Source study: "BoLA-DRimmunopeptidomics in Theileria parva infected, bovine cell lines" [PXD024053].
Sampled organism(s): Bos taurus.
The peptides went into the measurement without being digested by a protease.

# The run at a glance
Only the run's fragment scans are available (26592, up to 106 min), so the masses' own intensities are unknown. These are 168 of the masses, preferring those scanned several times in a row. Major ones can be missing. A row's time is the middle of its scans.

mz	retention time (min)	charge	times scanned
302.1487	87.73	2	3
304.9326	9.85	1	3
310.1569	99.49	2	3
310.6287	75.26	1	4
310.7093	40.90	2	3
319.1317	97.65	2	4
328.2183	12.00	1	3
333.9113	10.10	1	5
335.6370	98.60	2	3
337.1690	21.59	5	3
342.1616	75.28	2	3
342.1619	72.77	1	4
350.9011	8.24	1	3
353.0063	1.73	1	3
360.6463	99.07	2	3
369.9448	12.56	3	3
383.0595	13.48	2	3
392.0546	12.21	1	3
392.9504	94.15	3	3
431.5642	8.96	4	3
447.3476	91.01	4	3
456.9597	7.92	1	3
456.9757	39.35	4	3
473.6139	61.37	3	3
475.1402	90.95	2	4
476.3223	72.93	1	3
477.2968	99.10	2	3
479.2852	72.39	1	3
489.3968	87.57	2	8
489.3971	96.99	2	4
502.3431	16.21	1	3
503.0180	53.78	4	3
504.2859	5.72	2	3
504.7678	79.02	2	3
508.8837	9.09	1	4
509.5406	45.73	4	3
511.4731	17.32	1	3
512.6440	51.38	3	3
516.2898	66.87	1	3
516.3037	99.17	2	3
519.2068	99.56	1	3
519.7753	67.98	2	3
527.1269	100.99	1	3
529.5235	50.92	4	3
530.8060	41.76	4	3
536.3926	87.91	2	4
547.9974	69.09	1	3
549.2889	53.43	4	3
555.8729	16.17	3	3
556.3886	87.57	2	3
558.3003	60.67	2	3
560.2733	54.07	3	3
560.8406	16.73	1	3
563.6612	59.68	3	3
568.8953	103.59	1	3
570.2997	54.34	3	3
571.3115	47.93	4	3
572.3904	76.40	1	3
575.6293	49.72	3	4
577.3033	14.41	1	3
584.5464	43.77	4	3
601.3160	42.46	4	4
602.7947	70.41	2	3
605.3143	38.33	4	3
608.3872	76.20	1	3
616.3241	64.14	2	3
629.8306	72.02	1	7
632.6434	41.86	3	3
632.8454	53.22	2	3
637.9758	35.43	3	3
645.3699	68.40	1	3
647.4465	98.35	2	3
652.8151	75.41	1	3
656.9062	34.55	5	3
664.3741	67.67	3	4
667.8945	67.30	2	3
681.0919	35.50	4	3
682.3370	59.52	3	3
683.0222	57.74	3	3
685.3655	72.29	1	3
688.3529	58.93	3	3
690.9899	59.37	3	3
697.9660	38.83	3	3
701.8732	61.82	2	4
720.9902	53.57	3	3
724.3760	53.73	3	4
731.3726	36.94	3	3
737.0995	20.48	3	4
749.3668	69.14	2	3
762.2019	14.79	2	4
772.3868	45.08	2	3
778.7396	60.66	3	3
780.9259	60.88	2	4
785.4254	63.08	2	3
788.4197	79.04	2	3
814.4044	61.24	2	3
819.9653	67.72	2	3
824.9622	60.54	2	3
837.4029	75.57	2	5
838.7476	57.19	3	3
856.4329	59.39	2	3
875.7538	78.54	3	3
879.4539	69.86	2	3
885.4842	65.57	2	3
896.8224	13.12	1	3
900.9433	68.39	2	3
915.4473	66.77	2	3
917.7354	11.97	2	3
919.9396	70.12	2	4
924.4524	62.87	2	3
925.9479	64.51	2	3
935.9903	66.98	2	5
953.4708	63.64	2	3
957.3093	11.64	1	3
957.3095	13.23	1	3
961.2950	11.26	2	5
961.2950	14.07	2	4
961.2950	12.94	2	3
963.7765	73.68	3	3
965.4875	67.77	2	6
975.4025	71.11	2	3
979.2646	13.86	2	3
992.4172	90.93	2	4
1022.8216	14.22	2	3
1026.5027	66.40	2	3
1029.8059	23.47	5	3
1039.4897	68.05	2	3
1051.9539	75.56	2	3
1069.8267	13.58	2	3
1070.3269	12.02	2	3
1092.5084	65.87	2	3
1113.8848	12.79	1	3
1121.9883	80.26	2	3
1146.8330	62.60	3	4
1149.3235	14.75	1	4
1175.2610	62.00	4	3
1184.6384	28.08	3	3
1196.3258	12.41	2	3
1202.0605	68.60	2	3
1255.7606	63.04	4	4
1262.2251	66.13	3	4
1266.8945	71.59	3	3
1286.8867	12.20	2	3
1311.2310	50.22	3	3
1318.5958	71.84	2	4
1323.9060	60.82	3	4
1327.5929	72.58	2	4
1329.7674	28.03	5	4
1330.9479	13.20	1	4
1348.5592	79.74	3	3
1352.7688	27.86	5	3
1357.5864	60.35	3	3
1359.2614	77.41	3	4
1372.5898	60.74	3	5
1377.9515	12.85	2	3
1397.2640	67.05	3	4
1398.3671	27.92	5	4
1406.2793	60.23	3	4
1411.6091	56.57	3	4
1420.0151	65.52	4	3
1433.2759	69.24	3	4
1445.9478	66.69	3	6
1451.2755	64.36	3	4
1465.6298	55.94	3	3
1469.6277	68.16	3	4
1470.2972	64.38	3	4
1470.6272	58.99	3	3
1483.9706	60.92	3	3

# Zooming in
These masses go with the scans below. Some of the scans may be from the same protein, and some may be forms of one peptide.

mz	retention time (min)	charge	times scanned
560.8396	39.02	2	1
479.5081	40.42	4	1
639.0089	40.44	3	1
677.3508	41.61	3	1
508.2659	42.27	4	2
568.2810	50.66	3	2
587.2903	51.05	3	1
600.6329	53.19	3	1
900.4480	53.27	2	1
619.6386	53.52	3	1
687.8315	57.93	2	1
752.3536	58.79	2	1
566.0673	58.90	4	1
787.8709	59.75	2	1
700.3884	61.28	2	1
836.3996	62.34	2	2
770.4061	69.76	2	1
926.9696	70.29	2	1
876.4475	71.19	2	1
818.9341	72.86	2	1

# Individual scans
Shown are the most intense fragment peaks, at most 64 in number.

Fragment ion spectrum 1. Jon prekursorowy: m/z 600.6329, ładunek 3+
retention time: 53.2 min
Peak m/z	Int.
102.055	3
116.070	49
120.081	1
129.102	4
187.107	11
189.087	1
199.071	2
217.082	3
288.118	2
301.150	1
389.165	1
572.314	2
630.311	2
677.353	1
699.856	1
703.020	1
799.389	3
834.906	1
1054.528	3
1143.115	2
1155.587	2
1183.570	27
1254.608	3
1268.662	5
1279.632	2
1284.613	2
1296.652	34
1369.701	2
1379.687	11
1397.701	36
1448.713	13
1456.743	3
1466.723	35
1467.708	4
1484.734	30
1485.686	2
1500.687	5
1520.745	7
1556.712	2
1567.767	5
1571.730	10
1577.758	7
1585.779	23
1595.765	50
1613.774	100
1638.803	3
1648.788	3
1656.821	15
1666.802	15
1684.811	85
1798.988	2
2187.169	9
Interpreted peaks:
y1 +P: 116.070
y2 +A: 187.107
b3 +KGD: 301.150
b9: 1054.528
b10 +E: 1183.570
b11 +I: 1296.652
b12 +T: 1397.701
b13 +S: 1484.734
b14 +E: 1613.774
b15 +A: 1684.811
b11-NH3: 1279.632
b12-H2O: 1379.687
b13-H2O: 1466.723
b13-NH3: 1467.708
b14-H2O: 1595.765
b15-H2O: 1666.802
a11: 1268.662
a12: 1369.701
a13: 1456.743
a14: 1585.779
a15: 1656.821
int(TS): 189.087
int(SE-H2O): 199.071
int(SE): 217.082
int(SEA): 288.118
int(TSEA): 389.165
E immonium: 102.055
F immonium: 120.081
Sequence: KGDSSIRYFEITSEAP
Chance of being right: 99%

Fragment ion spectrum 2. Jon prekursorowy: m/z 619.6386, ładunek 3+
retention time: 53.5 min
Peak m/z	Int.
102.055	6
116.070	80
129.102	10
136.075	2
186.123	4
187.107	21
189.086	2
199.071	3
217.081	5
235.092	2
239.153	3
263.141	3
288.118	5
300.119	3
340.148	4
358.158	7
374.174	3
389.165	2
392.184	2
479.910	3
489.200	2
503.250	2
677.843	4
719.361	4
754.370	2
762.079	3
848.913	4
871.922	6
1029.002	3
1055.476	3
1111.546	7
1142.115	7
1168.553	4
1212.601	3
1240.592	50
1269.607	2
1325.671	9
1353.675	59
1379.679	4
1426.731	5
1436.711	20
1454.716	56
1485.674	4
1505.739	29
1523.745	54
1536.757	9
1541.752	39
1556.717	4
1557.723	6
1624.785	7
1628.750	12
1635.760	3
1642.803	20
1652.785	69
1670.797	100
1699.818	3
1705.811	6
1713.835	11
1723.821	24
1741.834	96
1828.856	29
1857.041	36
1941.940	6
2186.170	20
Compared with scan 1, the neutral mass is about 57.02 Da heavier. Shared peaks include scan 1's y1 and y2. Moved by the same mass: that scan's b9 to 1111.546 (b10 here), b10 to 1240.592 (b11 here), b11 to 1353.675 (b12 here), b12 to 1454.716 (b13 here), b13 to 1541.752 (b14 here).
Interpreted peaks:
y1 +P: 116.070
y2 +A: 187.107
y11: 1325.671
b2 +GK: 186.123
b10: 1111.546
b11 +E: 1240.592
b12 +I: 1353.675
b13 +T: 1454.716
b14 +S: 1541.752
b15 +E: 1670.797
b16 +A: 1741.834
b13-H2O: 1436.711
b14-H2O: 1523.745
b15-H2O: 1652.785
b16-H2O: 1723.821
a11: 1212.601
a13: 1426.731
a15: 1642.803
a16: 1713.835
int(TS): 189.086
int(SE-H2O): 199.071
int(SE): 217.081
int(SEA): 288.118
int(TSEA): 389.165
E immonium: 102.055
Y immonium: 136.075
Sequence: GKGDSSIRYFEITSEAP
Chance of being right: 99%

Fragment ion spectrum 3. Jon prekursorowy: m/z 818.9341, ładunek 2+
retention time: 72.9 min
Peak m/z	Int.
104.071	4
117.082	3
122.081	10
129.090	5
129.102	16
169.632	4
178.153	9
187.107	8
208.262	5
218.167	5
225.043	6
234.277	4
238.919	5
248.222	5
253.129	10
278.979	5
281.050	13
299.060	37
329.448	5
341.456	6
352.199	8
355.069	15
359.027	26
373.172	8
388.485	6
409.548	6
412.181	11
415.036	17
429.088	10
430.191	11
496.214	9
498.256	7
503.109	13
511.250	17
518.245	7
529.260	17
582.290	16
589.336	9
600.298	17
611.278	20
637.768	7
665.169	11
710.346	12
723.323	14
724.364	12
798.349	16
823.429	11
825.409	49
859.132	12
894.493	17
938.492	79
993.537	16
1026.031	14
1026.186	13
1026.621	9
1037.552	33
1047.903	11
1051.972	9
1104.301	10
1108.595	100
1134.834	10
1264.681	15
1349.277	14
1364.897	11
Interpreted peaks:
y2 +HP: 253.129
y3 +V: 352.199
y6 +GSD: 611.278
y7 +L: 724.364
y8 +T: 825.409
y9 +L: 938.492
y10 +V: 1037.552
y11 +A: 1108.595
y13 +GV: 1264.681
b4: 373.172
b5 +G: 430.191
b6 +V: 529.260
b7 +A: 600.298
b5-H2O: 412.181
b6-H2O: 511.250
b7-H2O: 582.290
a2: 187.107
Sequence: DVGTGVAVLTLGSDVHP
Chance of being right: 99%

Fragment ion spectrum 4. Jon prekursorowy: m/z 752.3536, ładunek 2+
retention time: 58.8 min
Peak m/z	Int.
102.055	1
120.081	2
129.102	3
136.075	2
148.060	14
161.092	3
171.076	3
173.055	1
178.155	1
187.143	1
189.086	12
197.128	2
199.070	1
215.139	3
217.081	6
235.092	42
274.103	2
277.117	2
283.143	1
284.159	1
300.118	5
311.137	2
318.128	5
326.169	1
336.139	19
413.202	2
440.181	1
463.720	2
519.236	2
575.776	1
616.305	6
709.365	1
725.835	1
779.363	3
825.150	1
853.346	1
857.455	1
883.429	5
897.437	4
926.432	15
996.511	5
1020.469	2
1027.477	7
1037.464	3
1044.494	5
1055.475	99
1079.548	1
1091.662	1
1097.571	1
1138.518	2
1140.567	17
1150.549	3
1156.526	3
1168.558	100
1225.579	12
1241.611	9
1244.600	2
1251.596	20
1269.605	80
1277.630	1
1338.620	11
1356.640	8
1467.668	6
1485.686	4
Interpreted peaks:
y1 +E: 148.060
y2 +S: 235.092
y3 +T: 336.139
y8: 1044.494
y10 +SI: 1244.600
b2 +GD: 173.055
b6: 616.305
b7 +Y: 779.363
b8 +F: 926.432
b8²⁺: 463.720
b9 +E: 1055.475
b10 +I: 1168.558
b11 +T: 1269.605
b12 +S: 1356.640
y2-H2O: 217.081
y3-H2O: 318.128
y8-NH3: 1027.477
b9-H2O: 1037.464
b9-H2O²⁺: 519.236
b10-H2O: 1150.549
b10-H2O²⁺: 575.776
b11-H2O: 1251.596
b12-H2O: 1338.620
a10: 1140.567
a11: 1241.611
int(TS-CO): 161.092
int(TS-H2O): 171.076
int(IT-CO): 187.143
int(TS): 189.086
int(IT-H2O): 197.128
int(IT): 215.139
int(FE): 277.117
int(YF-CO): 283.143
int(YF): 311.137
int(YFE): 440.181
E immonium: 102.055
F immonium: 120.081
Y immonium: 136.075
Sequence: GDSSIRYFEITSE
Chance of being right: 99%

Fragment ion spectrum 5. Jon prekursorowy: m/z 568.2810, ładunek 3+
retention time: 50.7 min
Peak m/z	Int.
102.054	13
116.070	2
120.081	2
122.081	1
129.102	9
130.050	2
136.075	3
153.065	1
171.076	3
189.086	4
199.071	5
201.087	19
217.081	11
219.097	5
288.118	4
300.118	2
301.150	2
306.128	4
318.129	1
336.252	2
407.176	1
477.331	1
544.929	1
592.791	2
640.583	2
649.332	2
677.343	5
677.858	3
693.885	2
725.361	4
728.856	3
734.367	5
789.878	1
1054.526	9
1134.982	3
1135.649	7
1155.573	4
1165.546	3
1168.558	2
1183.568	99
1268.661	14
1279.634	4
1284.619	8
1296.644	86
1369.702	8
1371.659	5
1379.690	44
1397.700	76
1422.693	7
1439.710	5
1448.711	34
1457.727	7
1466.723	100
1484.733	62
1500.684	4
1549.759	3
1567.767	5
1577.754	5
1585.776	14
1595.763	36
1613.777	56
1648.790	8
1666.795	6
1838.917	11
Against scan 1, the neutral mass is about 97.06 Da lighter. The peaks in common include scan 1's b3, b9, b10, b11, b12, b13 and b14.
Interpreted peaks:
y2 +EA: 219.097
y3 +S: 306.128
y4 +T: 407.176
b3 +KGD: 301.150
b9: 1054.526
b10 +E: 1183.568
b11 +I: 1296.644
b12 +T: 1397.700
b13 +S: 1484.733
b14 +E: 1613.777
y2-H2O: 201.087
y3-H2O: 288.118
y13-NH3: 1500.684
b11-NH3: 1279.634
b12-H2O: 1379.690
b13-H2O: 1466.723
b14-H2O: 1595.763
a10: 1155.573
a11: 1268.661
a12: 1369.702
a14: 1585.776
int(TS-H2O): 171.076
int(TS): 189.086
int(SE-H2O): 199.071
int(SE): 217.081
int(TSE-H2O): 300.118
int(TSE): 318.129
E immonium: 102.054
F immonium: 120.081
Y immonium: 136.075
Sequence: KGDSSIRYFEITSEA
Chance of being right: 99%

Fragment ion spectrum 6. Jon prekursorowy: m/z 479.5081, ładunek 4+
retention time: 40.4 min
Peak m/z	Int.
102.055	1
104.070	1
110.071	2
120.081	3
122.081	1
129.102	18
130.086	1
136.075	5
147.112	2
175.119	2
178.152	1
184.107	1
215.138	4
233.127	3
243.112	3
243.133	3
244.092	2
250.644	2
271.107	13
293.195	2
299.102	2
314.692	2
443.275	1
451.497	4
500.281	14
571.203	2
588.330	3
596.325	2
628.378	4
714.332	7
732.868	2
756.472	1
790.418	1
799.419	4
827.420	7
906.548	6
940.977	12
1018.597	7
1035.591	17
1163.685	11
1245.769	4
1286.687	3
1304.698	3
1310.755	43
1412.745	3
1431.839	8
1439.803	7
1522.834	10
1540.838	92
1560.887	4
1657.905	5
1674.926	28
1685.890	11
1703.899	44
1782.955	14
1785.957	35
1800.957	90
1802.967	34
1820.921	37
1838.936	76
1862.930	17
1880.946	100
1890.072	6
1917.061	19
Interpreted peaks:
y1 +K: 147.112
y7: 906.548
y8 +E: 1035.591
y9 +K: 1163.685
y10 +F: 1310.755
y11 +E: 1439.803
y12 +T: 1540.838
y13 +Y: 1703.899
y14 +P: 1800.957
y1-H2O: 129.102
y1-NH3: 130.086
y12-H2O: 1522.834
y13-H2O: 1685.890
y14-H2O: 1782.955
a2: 184.107
E immonium: 102.055
F immonium: 120.081
Y immonium: 136.075
Sequence: NPYTEFKEFSRKQIK
Chance of being right: 99%

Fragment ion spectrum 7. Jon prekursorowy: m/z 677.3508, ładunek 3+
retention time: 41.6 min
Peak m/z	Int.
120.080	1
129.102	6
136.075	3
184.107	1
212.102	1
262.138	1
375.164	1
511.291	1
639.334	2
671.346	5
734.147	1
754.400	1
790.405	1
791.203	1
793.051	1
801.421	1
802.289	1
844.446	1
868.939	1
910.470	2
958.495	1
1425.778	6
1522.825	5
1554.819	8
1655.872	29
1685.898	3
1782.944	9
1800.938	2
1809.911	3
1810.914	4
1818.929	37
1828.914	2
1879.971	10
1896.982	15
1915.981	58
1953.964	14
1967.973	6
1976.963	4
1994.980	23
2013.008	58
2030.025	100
Compared with scan 6, this peptide measures about 115.03 Da heavier. Moved by the same mass: scan 6's y1 to 262.138 (y2 here), y10 to 1425.778 (y11 here), y11 to 1554.819 (y12 here), y12 to 1655.872 (y13 here), y13 to 1818.929 (y14 here).
Interpreted peaks:
y2 +KD: 262.138
y8²⁺: 511.291
y11 +FKE: 1425.778
y12 +E: 1554.819
y13 +T: 1655.872
y14 +Y: 1818.929
y15 +P: 1915.981
y15²⁺: 958.495
y15³⁺: 639.334
b2 +NP: 212.102
b3 +Y: 375.164
b15: 1896.982
b15-NH3: 1879.971
a2: 184.107
prec-H2O³⁺: 671.346
prec: 2030.025
F immonium: 120.080
Y immonium: 136.075
Sequence: NPYTEFKEFSRKQIKD
Chance of being right: 99%

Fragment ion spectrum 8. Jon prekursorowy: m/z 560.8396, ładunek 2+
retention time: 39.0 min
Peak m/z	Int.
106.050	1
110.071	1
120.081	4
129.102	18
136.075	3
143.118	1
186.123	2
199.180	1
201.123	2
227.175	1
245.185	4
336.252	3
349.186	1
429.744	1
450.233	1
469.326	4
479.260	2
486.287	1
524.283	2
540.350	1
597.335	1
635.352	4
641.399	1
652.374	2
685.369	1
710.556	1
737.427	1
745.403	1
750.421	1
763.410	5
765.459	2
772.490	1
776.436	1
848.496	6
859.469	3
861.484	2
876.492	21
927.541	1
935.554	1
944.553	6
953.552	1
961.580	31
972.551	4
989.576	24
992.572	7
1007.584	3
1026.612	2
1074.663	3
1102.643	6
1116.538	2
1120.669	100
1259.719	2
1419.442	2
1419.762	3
Interpreted peaks:
y2 +LL: 245.185
y7: 772.490
y8 +Y: 935.554
y9 +G: 992.572
b2 +KG: 186.123
b3 +Y: 349.186
b4 +T: 450.233
b6 +GK: 635.352
b7 +Q: 763.410
b8 +L: 876.492
b9 +L: 989.576
y2-H2O: 227.175
b7-H2O: 745.403
b8-NH3: 859.469
b8-H2O²⁺: 429.744
b9-NH3: 972.551
b9-H2O²⁺: 486.287
a8: 848.496
a9: 961.580
prec: 1120.669
Y immonium: 136.075
Sequence: KGYTGKQLLL
Chance of being right: 99%

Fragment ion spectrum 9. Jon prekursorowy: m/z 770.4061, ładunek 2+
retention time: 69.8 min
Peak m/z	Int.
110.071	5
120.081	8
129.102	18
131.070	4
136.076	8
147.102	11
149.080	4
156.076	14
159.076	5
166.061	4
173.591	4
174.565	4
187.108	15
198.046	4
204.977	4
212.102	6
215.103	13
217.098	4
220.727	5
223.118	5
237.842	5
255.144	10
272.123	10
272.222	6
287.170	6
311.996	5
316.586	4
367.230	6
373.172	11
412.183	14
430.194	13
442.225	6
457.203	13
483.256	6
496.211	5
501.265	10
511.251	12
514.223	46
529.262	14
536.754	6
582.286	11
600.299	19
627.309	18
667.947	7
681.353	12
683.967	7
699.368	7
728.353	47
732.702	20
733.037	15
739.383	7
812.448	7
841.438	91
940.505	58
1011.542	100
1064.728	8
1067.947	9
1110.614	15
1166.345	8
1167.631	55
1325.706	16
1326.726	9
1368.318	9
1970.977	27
Compared with scan 3, this peptide measures about 97.06 Da lighter. Shared peaks include scan 3's b4, b5, b6 and b7. Shifted by that mass: scan 3's y2 to 156.076 (y1 here), y3 to 255.144 (y2 here), y6 to 514.223 (y5 here), y7 to 627.309 (y6 here), y8 to 728.353 (y7 here).
Interpreted peaks:
y1 +H: 156.076
y2 +V: 255.144
y4 +SD: 457.203
y5 +G: 514.223
y6 +L: 627.309
y7 +T: 728.353
y8 +L: 841.438
y9 +V: 940.505
y10 +A: 1011.542
y11 +V: 1110.614
y12 +G: 1167.631
y14 +GT: 1325.706
b2 +DV: 215.103
b3 +G: 272.123
b4 +T: 373.172
b5 +G: 430.194
b6 +V: 529.262
b7 +A: 600.299
b8 +V: 699.368
b9 +L: 812.448
y5-H2O: 496.211
b5-H2O: 412.183
b6-H2O: 511.251
b7-H2O: 582.286
b8-H2O: 681.353
a2: 187.108
a6: 501.265
int(GT): 159.076
H immonium: 110.071
Sequence: DVGTGVAVLTLGSDVH
Chance of being right: 99%

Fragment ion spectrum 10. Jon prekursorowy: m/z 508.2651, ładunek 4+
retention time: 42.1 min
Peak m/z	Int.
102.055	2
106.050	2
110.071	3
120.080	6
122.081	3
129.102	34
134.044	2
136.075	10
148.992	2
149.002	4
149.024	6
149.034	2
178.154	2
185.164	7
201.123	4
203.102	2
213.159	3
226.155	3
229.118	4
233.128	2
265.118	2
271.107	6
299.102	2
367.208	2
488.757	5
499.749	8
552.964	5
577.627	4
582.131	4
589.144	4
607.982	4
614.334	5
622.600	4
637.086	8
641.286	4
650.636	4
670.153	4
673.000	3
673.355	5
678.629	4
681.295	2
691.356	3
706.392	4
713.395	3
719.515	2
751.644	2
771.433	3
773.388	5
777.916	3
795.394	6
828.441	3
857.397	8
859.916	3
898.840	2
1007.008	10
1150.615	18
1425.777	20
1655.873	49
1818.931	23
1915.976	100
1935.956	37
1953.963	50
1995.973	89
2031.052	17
The same neutral mass as scan 7, at another charge and at about the same time. The peaks in common include that scan's y11, y13, y14 and y15.
Interpreted peaks:
y1 +D: 134.044
y9: 1150.615
y11 +FK: 1425.777
y11²⁺: 713.395
y12²⁺ +E: 777.916
y13 +T: 1655.873
y13²⁺: 828.441
y14 +Y: 1818.931
y15 +P: 1915.976
E immonium: 102.055
F immonium: 120.080
Y immonium: 136.075
Sequence: NPYTEFKEFSRKQIKD
Chance of being right: 90%

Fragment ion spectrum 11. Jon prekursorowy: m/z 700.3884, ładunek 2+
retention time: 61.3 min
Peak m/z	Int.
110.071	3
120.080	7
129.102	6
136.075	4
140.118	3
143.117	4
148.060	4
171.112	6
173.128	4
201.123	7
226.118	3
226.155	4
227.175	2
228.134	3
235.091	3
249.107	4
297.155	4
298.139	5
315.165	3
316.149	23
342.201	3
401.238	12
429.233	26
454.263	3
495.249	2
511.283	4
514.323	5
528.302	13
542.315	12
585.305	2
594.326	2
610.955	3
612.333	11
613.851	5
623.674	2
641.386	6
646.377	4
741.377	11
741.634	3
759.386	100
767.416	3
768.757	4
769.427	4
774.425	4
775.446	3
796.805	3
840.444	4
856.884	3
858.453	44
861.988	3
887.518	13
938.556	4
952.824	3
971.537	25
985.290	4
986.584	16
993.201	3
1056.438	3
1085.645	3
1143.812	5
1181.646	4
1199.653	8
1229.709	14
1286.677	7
Interpreted peaks:
y1 +E: 148.060
y2 +T: 249.107
y7: 759.386
y8 +V: 858.453
y9 +L: 971.537
y11 +DL: 1199.653
y12 +S: 1286.677
b2 +IS: 201.123
b3 +D: 316.149
b4 +L: 429.233
b5 +L: 542.315
b6 +V: 641.386
y7-H2O: 741.377
y8-H2O: 840.444
y11-H2O: 1181.646
b3-H2O: 298.139
a2: 173.128
a4: 401.238
a5: 514.323
int(LG-CO): 143.117
int(LG): 171.112
int(PK): 226.155
int(LL): 227.175
int(DLL): 342.201
int(PKDL): 454.263
int(PKDLG): 511.283
int(PKDLGT): 612.333
Sequence: ISDLLVPKDLGTE
Chance of being right: 99%

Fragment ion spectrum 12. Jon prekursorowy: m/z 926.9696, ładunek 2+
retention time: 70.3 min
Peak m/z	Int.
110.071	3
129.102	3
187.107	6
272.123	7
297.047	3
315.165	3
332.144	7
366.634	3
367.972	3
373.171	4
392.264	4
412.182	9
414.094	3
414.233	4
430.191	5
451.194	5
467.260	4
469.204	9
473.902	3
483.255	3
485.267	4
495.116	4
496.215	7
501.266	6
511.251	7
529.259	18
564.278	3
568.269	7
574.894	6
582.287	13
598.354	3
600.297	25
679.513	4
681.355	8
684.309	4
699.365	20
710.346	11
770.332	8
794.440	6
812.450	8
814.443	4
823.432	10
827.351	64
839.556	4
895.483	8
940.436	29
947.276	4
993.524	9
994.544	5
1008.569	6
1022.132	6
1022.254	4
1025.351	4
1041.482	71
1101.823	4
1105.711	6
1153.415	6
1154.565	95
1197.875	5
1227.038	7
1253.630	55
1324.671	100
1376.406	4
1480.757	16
Against scan 3, the neutral mass is about 216.07 Da heavier. Recurring here: that scan's b4, b5, b6 and b7. Shifted by that mass: scan 3's y2 to 469.204 (y4 here), y3 to 568.269 (y5 here), y6 to 827.351 (y8 here), y7 to 940.436 (y9 here), y8 to 1041.482 (y10 here).
Interpreted peaks:
y3 +PDT: 332.144
y4 +H: 469.204
y5 +V: 568.269
y7 +SD: 770.332
y8 +G: 827.351
y9 +L: 940.436
y10 +T: 1041.482
y11 +L: 1154.565
y12 +V: 1253.630
y13 +A: 1324.671
y15 +GV: 1480.757
b3 +DVG: 272.123
b4 +T: 373.171
b5 +G: 430.191
b6 +V: 529.259
b7 +A: 600.297
b8 +V: 699.365
b9 +L: 812.450
y4-H2O: 451.194
b5-H2O: 412.182
b6-H2O: 511.251
b7-H2O: 582.287
b8-H2O: 681.355
b9-H2O: 794.440
b10-H2O: 895.483
b11-H2O: 1008.569
a2: 187.107
a6: 501.266
int(VGTG): 315.165
H immonium: 110.071
Sequence: DVGTGVAVLTLGSDVHPDT
Chance of being right: 99%

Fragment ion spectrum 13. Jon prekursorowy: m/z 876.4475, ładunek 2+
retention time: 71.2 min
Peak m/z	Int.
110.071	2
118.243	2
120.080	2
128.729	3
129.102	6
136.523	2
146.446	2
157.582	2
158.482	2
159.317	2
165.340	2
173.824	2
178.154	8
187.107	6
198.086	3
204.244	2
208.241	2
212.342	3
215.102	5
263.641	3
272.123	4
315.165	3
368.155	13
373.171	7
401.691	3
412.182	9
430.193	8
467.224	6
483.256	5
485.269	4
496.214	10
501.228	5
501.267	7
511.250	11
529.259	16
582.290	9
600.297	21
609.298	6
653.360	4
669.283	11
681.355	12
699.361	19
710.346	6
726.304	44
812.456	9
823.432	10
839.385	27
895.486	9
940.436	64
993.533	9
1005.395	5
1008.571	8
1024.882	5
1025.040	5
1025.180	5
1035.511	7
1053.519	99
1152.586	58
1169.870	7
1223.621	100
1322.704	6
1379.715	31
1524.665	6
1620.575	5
Relative to scan 12, the neutral mass is about 101.04 Da lighter. Recurring here: scan 12's b3, b4, b5, b6, b7, b8 and b9. Shifted by that mass: scan 12's y4 to 368.155 (y3 here), y5 to 467.224 (y4 here), y7 to 669.283 (y6 here), y8 to 726.304 (y7 here), y9 to 839.385 (y8 here).
Interpreted peaks:
y3 +HPD: 368.155
y4 +V: 467.224
y6 +SD: 669.283
y7 +G: 726.304
y8 +L: 839.385
y9 +T: 940.436
y10 +L: 1053.519
y11 +V: 1152.586
y12 +A: 1223.621
y13 +V: 1322.704
y14 +G: 1379.715
b2 +DV: 215.102
b3 +G: 272.123
b4 +T: 373.171
b5 +G: 430.193
b6 +V: 529.259
b7 +A: 600.297
b8 +V: 699.361
b9 +L: 812.456
y10-H2O: 1035.511
b5-H2O: 412.182
b6-H2O: 511.250
b7-H2O: 582.290
b8-H2O: 681.355
b10-H2O: 895.486
b11-H2O: 1008.571
a2: 187.107
a6: 501.267
int(VGTG): 315.165
H immonium: 110.071
Sequence: DVGTGVAVLTLGSDVHPD
Chance of being right: 99%

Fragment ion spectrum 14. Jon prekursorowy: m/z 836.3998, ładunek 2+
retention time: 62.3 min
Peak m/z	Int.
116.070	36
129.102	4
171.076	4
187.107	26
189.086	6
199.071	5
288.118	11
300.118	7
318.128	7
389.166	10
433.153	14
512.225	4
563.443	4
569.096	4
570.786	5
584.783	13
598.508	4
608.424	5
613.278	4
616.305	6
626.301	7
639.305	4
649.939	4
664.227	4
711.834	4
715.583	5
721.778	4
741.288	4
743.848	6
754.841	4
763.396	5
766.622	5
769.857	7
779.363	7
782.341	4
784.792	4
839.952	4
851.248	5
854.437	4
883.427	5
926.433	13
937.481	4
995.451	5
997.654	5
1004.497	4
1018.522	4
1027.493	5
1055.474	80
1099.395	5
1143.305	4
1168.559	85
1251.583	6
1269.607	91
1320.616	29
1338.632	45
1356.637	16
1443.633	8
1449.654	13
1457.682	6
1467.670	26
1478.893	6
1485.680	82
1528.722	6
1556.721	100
Compared with scan 1, this peptide measures about 128.09 Da lighter. The peaks in common include that scan's y1 and y2. Shifted by that mass: scan 1's b9 to 926.433 (b8 here), b10 to 1055.474 (b9 here), b11 to 1168.559 (b10 here), b12 to 1269.607 (b11 here), b13 to 1356.637 (b12 here).
Interpreted peaks:
y1 +P: 116.070
y2 +A: 187.107
b6: 616.305
b7 +Y: 779.363
b8 +F: 926.433
b9 +E: 1055.474
b10 +I: 1168.559
b10²⁺: 584.783
b11 +T: 1269.607
b12 +S: 1356.637
b13 +E: 1485.680
b14 +A: 1556.721
b11-H2O²⁺: 626.301
b12-H2O: 1338.632
b13-H2O: 1467.670
b14-H2O²⁺: 769.857
a13: 1457.682
a14: 1528.722
int(TS-H2O): 171.076
int(TS): 189.086
int(SEA): 288.118
int(TSE-H2O): 300.118
int(TSE): 318.128
int(TSEA): 389.166
Sequence: GDSSIRYFEITSEAP
Chance of being right: 99%

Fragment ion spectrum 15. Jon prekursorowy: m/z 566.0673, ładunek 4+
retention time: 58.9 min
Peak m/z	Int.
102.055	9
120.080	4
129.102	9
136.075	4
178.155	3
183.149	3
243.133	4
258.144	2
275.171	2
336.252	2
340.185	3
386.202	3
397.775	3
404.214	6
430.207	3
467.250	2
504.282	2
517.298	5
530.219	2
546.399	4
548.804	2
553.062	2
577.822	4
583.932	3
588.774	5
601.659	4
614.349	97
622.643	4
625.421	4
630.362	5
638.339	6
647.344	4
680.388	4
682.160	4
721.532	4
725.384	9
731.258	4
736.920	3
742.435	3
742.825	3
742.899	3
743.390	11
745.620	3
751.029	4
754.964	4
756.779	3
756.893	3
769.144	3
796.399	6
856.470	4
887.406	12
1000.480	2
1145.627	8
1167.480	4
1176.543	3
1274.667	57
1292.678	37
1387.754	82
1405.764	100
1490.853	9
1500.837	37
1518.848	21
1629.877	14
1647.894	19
Interpreted peaks:
y2 +QK: 275.171
y3 +E: 404.214
y4 +I: 517.298
y5 +P: 614.349
y6 +E: 743.390
y7 +L: 856.470
b11: 1292.678
b12 +L: 1405.764
b13 +L: 1518.848
b14 +E: 1647.894
y1-H2O: 129.102
y2-NH3: 258.144
y3-H2O: 386.202
y6-H2O: 725.384
b10-H2O: 1145.627
b11-H2O: 1274.667
b12-H2O: 1387.754
b13-H2O: 1500.837
b14-H2O: 1629.877
a1: 102.055
a13: 1490.853
int(EI): 243.133
int(LEP): 340.185
Sequence: EPEKEIRPALELLEPIEQK
Chance of being right: 90%

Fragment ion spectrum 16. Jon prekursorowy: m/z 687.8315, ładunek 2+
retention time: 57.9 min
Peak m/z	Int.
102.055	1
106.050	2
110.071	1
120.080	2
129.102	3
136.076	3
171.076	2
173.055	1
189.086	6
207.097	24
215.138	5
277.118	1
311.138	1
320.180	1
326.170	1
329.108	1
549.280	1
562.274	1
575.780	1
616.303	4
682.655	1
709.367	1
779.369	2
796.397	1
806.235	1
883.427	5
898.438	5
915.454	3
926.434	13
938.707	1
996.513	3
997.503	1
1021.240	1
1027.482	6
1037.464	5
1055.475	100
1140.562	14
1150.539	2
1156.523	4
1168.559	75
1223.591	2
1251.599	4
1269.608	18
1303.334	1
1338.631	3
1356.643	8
Compared with scan 4, the neutral mass is about 129.04 Da lighter. The peaks in common include that scan's b2, b6, b7, b8, b9, b10 and b11. Shifted by that mass: that scan's y2 to 106.050 (y1 here), y3 to 207.097 (y2 here), y8 to 915.454 (y7 here).
Interpreted peaks:
y1 +S: 106.050
y2 +T: 207.097
y3 +I: 320.180
y7: 915.454
b2 +GD: 173.055
b6: 616.303
b7 +Y: 779.369
b8 +F: 926.434
b9 +E: 1055.475
b10 +I: 1168.559
b11 +T: 1269.608
y2-H2O: 189.086
y9-H2O²⁺: 549.280
b4-H2O: 329.108
b9-H2O: 1037.464
b10-H2O: 1150.539
b10-H2O²⁺: 575.780
b11-H2O: 1251.599
a8: 898.438
a9: 1027.482
a10: 1140.562
int(IT): 215.138
int(FE): 277.118
int(YF): 311.138
E immonium: 102.055
F immonium: 120.080
Y immonium: 136.076
Sequence: GDSSIRYFEITS
Chance of being right: 99%

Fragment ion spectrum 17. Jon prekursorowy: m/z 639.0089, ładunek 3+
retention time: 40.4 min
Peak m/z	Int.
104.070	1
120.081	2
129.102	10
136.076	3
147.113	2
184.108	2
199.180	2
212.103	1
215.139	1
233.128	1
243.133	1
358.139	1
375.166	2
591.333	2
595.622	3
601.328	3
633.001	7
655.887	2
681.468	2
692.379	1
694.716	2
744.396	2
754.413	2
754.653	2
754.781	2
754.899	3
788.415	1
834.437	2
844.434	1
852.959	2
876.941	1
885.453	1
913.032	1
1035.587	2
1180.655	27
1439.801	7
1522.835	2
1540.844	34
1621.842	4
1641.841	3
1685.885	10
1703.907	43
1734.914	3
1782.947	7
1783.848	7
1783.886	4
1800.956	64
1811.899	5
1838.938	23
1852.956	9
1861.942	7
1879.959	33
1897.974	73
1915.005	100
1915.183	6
Same neutral mass as scan 6, at another charge and at about the same time. The peaks in common include that scan's y1, y8, y11, y12, y13 and y14.
Interpreted peaks:
y1 +K: 147.113
y8: 1035.587
y10²⁺ +FK: 655.887
y11 +E: 1439.801
y12 +T: 1540.844
y13 +Y: 1703.907
y14 +P: 1800.956
b2 +NP: 212.103
b3 +Y: 375.166
y1-H2O: 129.102
y12-H2O: 1522.835
y13-H2O: 1685.885
y14-H2O: 1782.947
b3-NH3: 358.139
a2: 184.108
prec-H2O³⁺: 633.001
prec: 1915.005
F immonium: 120.081
Y immonium: 136.076
Sequence: NPYTEFKEFSRKQIK
Chance of being right: 99%

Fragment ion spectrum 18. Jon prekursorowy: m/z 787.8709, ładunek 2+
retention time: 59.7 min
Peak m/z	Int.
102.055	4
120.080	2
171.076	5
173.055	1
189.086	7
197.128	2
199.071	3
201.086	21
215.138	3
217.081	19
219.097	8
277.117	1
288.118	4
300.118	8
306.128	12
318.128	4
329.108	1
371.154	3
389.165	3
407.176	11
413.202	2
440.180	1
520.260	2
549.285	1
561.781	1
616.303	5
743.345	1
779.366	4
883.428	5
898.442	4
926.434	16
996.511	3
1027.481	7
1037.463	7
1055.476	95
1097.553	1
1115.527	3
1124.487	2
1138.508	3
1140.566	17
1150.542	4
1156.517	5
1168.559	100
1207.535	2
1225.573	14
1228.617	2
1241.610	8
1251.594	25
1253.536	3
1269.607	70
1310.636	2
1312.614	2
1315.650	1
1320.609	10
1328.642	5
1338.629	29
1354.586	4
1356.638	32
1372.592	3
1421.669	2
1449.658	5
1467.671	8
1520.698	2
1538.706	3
Compared with scan 4, this peptide measures about 71.03 Da heavier. Recurring here: scan 4's b2, b6, b7, b8, b9, b10, b11 and b12. Moved by the same mass: scan 4's y1 to 219.097 (y2 here), y2 to 306.128 (y3 here), y3 to 407.176 (y4 here), y8 to 1115.527 (y9 here), y10 to 1315.650 (y11 here).
Interpreted peaks:
y2 +EA: 219.097
y3 +S: 306.128
y4 +T: 407.176
y5 +I: 520.260
y9: 1115.527
y10 +I: 1228.617
y11 +S: 1315.650
b2 +GD: 173.055
b6: 616.303
b7 +Y: 779.366
b8 +F: 926.434
b9 +E: 1055.476
b10 +I: 1168.559
b11 +T: 1269.607
b12 +S: 1356.638
b13²⁺ +E: 743.345
y2-H2O: 201.086
y3-H2O: 288.118
y4-H2O: 389.165
b4-H2O: 329.108
b9-H2O: 1037.463
b10-H2O: 1150.542
b11-H2O: 1251.594
b12-H2O: 1338.629
b13-H2O: 1467.671
a8: 898.442
a9: 1027.481
a10: 1140.566
a11: 1241.610
a12: 1328.642
int(TS-H2O): 171.076
int(TS): 189.086
int(IT-H2O): 197.128
int(SE-H2O): 199.071
int(IT): 215.138
int(SE): 217.081
int(FE): 277.117
int(TSE-H2O): 300.118
int(TSE): 318.128
int(YFE): 440.180
E immonium: 102.055
F immonium: 120.080
Sequence: GDSSIRYFEITSEA
Chance of being right: 99%

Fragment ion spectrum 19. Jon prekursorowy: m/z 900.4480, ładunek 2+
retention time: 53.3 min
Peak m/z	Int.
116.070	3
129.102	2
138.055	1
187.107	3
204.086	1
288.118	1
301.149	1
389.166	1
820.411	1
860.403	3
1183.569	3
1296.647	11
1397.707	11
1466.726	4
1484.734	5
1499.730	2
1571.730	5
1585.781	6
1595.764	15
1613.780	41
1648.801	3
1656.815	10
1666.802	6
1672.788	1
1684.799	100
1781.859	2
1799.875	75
The same neutral mass as scan 1, in a different charge state and at about the same time. The peaks in common include that scan's b10, b11, b12, b13, b14, b15, y1 and y2.
Interpreted peaks:
y1 +P: 116.070
y2 +A: 187.107
y13: 1499.730
b3 +KGD: 301.149
b10: 1183.569
b11 +I: 1296.647
b12 +T: 1397.707
b13 +S: 1484.734
b14 +E: 1613.780
b15 +A: 1684.799
b13-H2O: 1466.726
b14-H2O: 1595.764
b15-H2O: 1666.802
a14: 1585.781
a15: 1656.815
prec: 1799.875
int(SEA): 288.118
int(TSEA): 389.166
Sequence: KGDSSIRYFEITSEAP
Chance of being right: 90%

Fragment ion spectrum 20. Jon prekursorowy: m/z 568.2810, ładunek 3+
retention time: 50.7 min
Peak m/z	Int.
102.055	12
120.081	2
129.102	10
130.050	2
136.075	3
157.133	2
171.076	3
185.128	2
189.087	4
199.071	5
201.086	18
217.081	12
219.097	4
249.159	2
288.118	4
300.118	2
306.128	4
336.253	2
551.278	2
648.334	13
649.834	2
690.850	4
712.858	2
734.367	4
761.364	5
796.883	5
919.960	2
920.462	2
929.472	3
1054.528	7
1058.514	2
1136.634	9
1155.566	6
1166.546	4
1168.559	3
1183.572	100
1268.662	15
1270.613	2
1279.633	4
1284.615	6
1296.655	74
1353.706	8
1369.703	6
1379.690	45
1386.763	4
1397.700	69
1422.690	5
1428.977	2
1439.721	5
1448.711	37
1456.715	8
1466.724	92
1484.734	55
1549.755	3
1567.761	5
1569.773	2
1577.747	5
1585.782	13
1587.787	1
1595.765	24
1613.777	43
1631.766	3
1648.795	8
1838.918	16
The same precursor as scan 5 and at about the same time. Shared peaks include scan 5's b9, b10, b11, b12, b13, b14, y2 and y3.
Interpreted peaks:
y2 +EA: 219.097
y3 +S: 306.128
b9: 1054.528
b10 +E: 1183.572
b11 +I: 1296.655
b12 +T: 1397.700
b13 +S: 1484.734
b14 +E: 1613.777
y2-H2O: 201.086
y3-H2O: 288.118
b10-NH3: 1166.546
b11-NH3: 1279.633
b12-H2O: 1379.690
b13-H2O: 1466.724
b14-H2O: 1595.765
a11: 1268.662
a12: 1369.703
a14: 1585.782
int(TS-H2O): 171.076
int(TS): 189.087
int(SE-H2O): 199.071
int(SE): 217.081
E immonium: 102.055
F immonium: 120.081
Y immonium: 136.075
Sequence: KGDSSIRYFEITSEA
Chance of being right: 90%

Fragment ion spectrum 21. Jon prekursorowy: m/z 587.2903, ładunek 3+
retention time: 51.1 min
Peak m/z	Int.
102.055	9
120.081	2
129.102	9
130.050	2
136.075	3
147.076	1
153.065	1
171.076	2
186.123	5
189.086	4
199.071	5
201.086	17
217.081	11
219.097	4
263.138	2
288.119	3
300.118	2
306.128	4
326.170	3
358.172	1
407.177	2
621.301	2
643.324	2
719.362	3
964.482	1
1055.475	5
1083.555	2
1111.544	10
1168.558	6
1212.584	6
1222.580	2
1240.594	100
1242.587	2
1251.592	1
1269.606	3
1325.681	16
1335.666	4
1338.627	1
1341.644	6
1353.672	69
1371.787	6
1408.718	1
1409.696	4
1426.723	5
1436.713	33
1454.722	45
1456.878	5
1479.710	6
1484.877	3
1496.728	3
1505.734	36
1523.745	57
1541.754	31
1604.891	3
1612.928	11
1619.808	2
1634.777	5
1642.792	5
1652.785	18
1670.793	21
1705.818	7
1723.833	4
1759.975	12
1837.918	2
Compared with scan 5, the neutral mass is about 57.03 Da heavier. Recurring here: scan 5's y2, y3 and y4. Shifted by that mass: that scan's b3 to 358.172 (b4 here), b9 to 1111.544 (b10 here), b10 to 1240.594 (b11 here), b11 to 1353.672 (b12 here), b12 to 1454.722 (b13 here).
Interpreted peaks:
y2 +EA: 219.097
y3 +S: 306.128
y4 +T: 407.177
b2 +GK: 186.123
b4 +GD: 358.172
b9: 964.482
b10 +F: 1111.544
b11 +E: 1240.594
b12 +I: 1353.672
b13 +T: 1454.722
b14 +S: 1541.754
b15 +E: 1670.793
y2-H2O: 201.086
y3-H2O: 288.119
b4-NH3²⁺: 171.076
b11-H2O: 1222.580
b12-H2O: 1335.666
b13-H2O: 1436.713
b14-H2O: 1523.745
b15-H2O: 1652.785
a10: 1083.555
a12: 1325.681
a13: 1426.723
a15: 1642.792
int(TS): 189.086
int(SE-H2O): 199.071
int(SE): 217.081
E immonium: 102.055
F immonium: 120.081
Y immonium: 136.075
Sequence: GKGDSSIRYFEITSEA
Chance of being right: 99%

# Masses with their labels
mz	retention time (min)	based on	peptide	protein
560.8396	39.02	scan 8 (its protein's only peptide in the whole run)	KGYTGKQLLL	CD3E (rests on one peptide)
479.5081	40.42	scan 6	NPYTEFKEFSRKQIK	EFHD2
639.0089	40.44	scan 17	NPYTEFKEFSRKQIK	EFHD2
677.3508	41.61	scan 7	NPYTEFKEFSRKQIKD	EFHD2
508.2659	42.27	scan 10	NPYTEFKEFSRKQIKD	EFHD2
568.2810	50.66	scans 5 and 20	KGDSSIRYFEITSEA	CORO1A
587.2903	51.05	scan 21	GKGDSSIRYFEITSEA	CORO1A
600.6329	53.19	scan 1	KGDSSIRYFEITSEAP	CORO1A
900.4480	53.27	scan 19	KGDSSIRYFEITSEAP	CORO1A
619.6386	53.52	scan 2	GKGDSSIRYFEITSEAP	CORO1A
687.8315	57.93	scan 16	GDSSIRYFEITS	CORO1A
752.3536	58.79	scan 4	GDSSIRYFEITSE	CORO1A
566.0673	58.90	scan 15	EPEKEIRPALELLEPIEQK	GDI2
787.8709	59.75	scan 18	GDSSIRYFEITSEA	CORO1A
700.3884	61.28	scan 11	ISDLLVPKDLGTE	GDI2
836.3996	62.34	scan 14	GDSSIRYFEITSEAP	CORO1A
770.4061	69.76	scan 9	DVGTGVAVLTLGSDVH	CORO1A
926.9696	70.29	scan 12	DVGTGVAVLTLGSDVHPDT	CORO1A
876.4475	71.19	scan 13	DVGTGVAVLTLGSDVHPD	CORO1A
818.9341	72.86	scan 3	DVGTGVAVLTLGSDVHP	CORO1A

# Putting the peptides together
- Scans 1, 2, 3, 4, 5, 9, 12, 13, 14, 16, 18, 19, 20 and 21: 12 peptides of Coronin-1A (CORO1A, Q92176). These scans cover residues 160-178 and 286-302 of its 461 residues.
- Scans 6, 7, 10 and 17: 2 peptides of EF-hand domain-containing protein D2 (EFHD2, A5D7A0). These scans cover residues 83-98 of its 242 residues.
- Scans 11 and 15: 2 peptides of Rab GDP dissociation inhibitor beta (GDI2, P50397). These scans cover residues 361-379 and 383-395 of its 445 residues.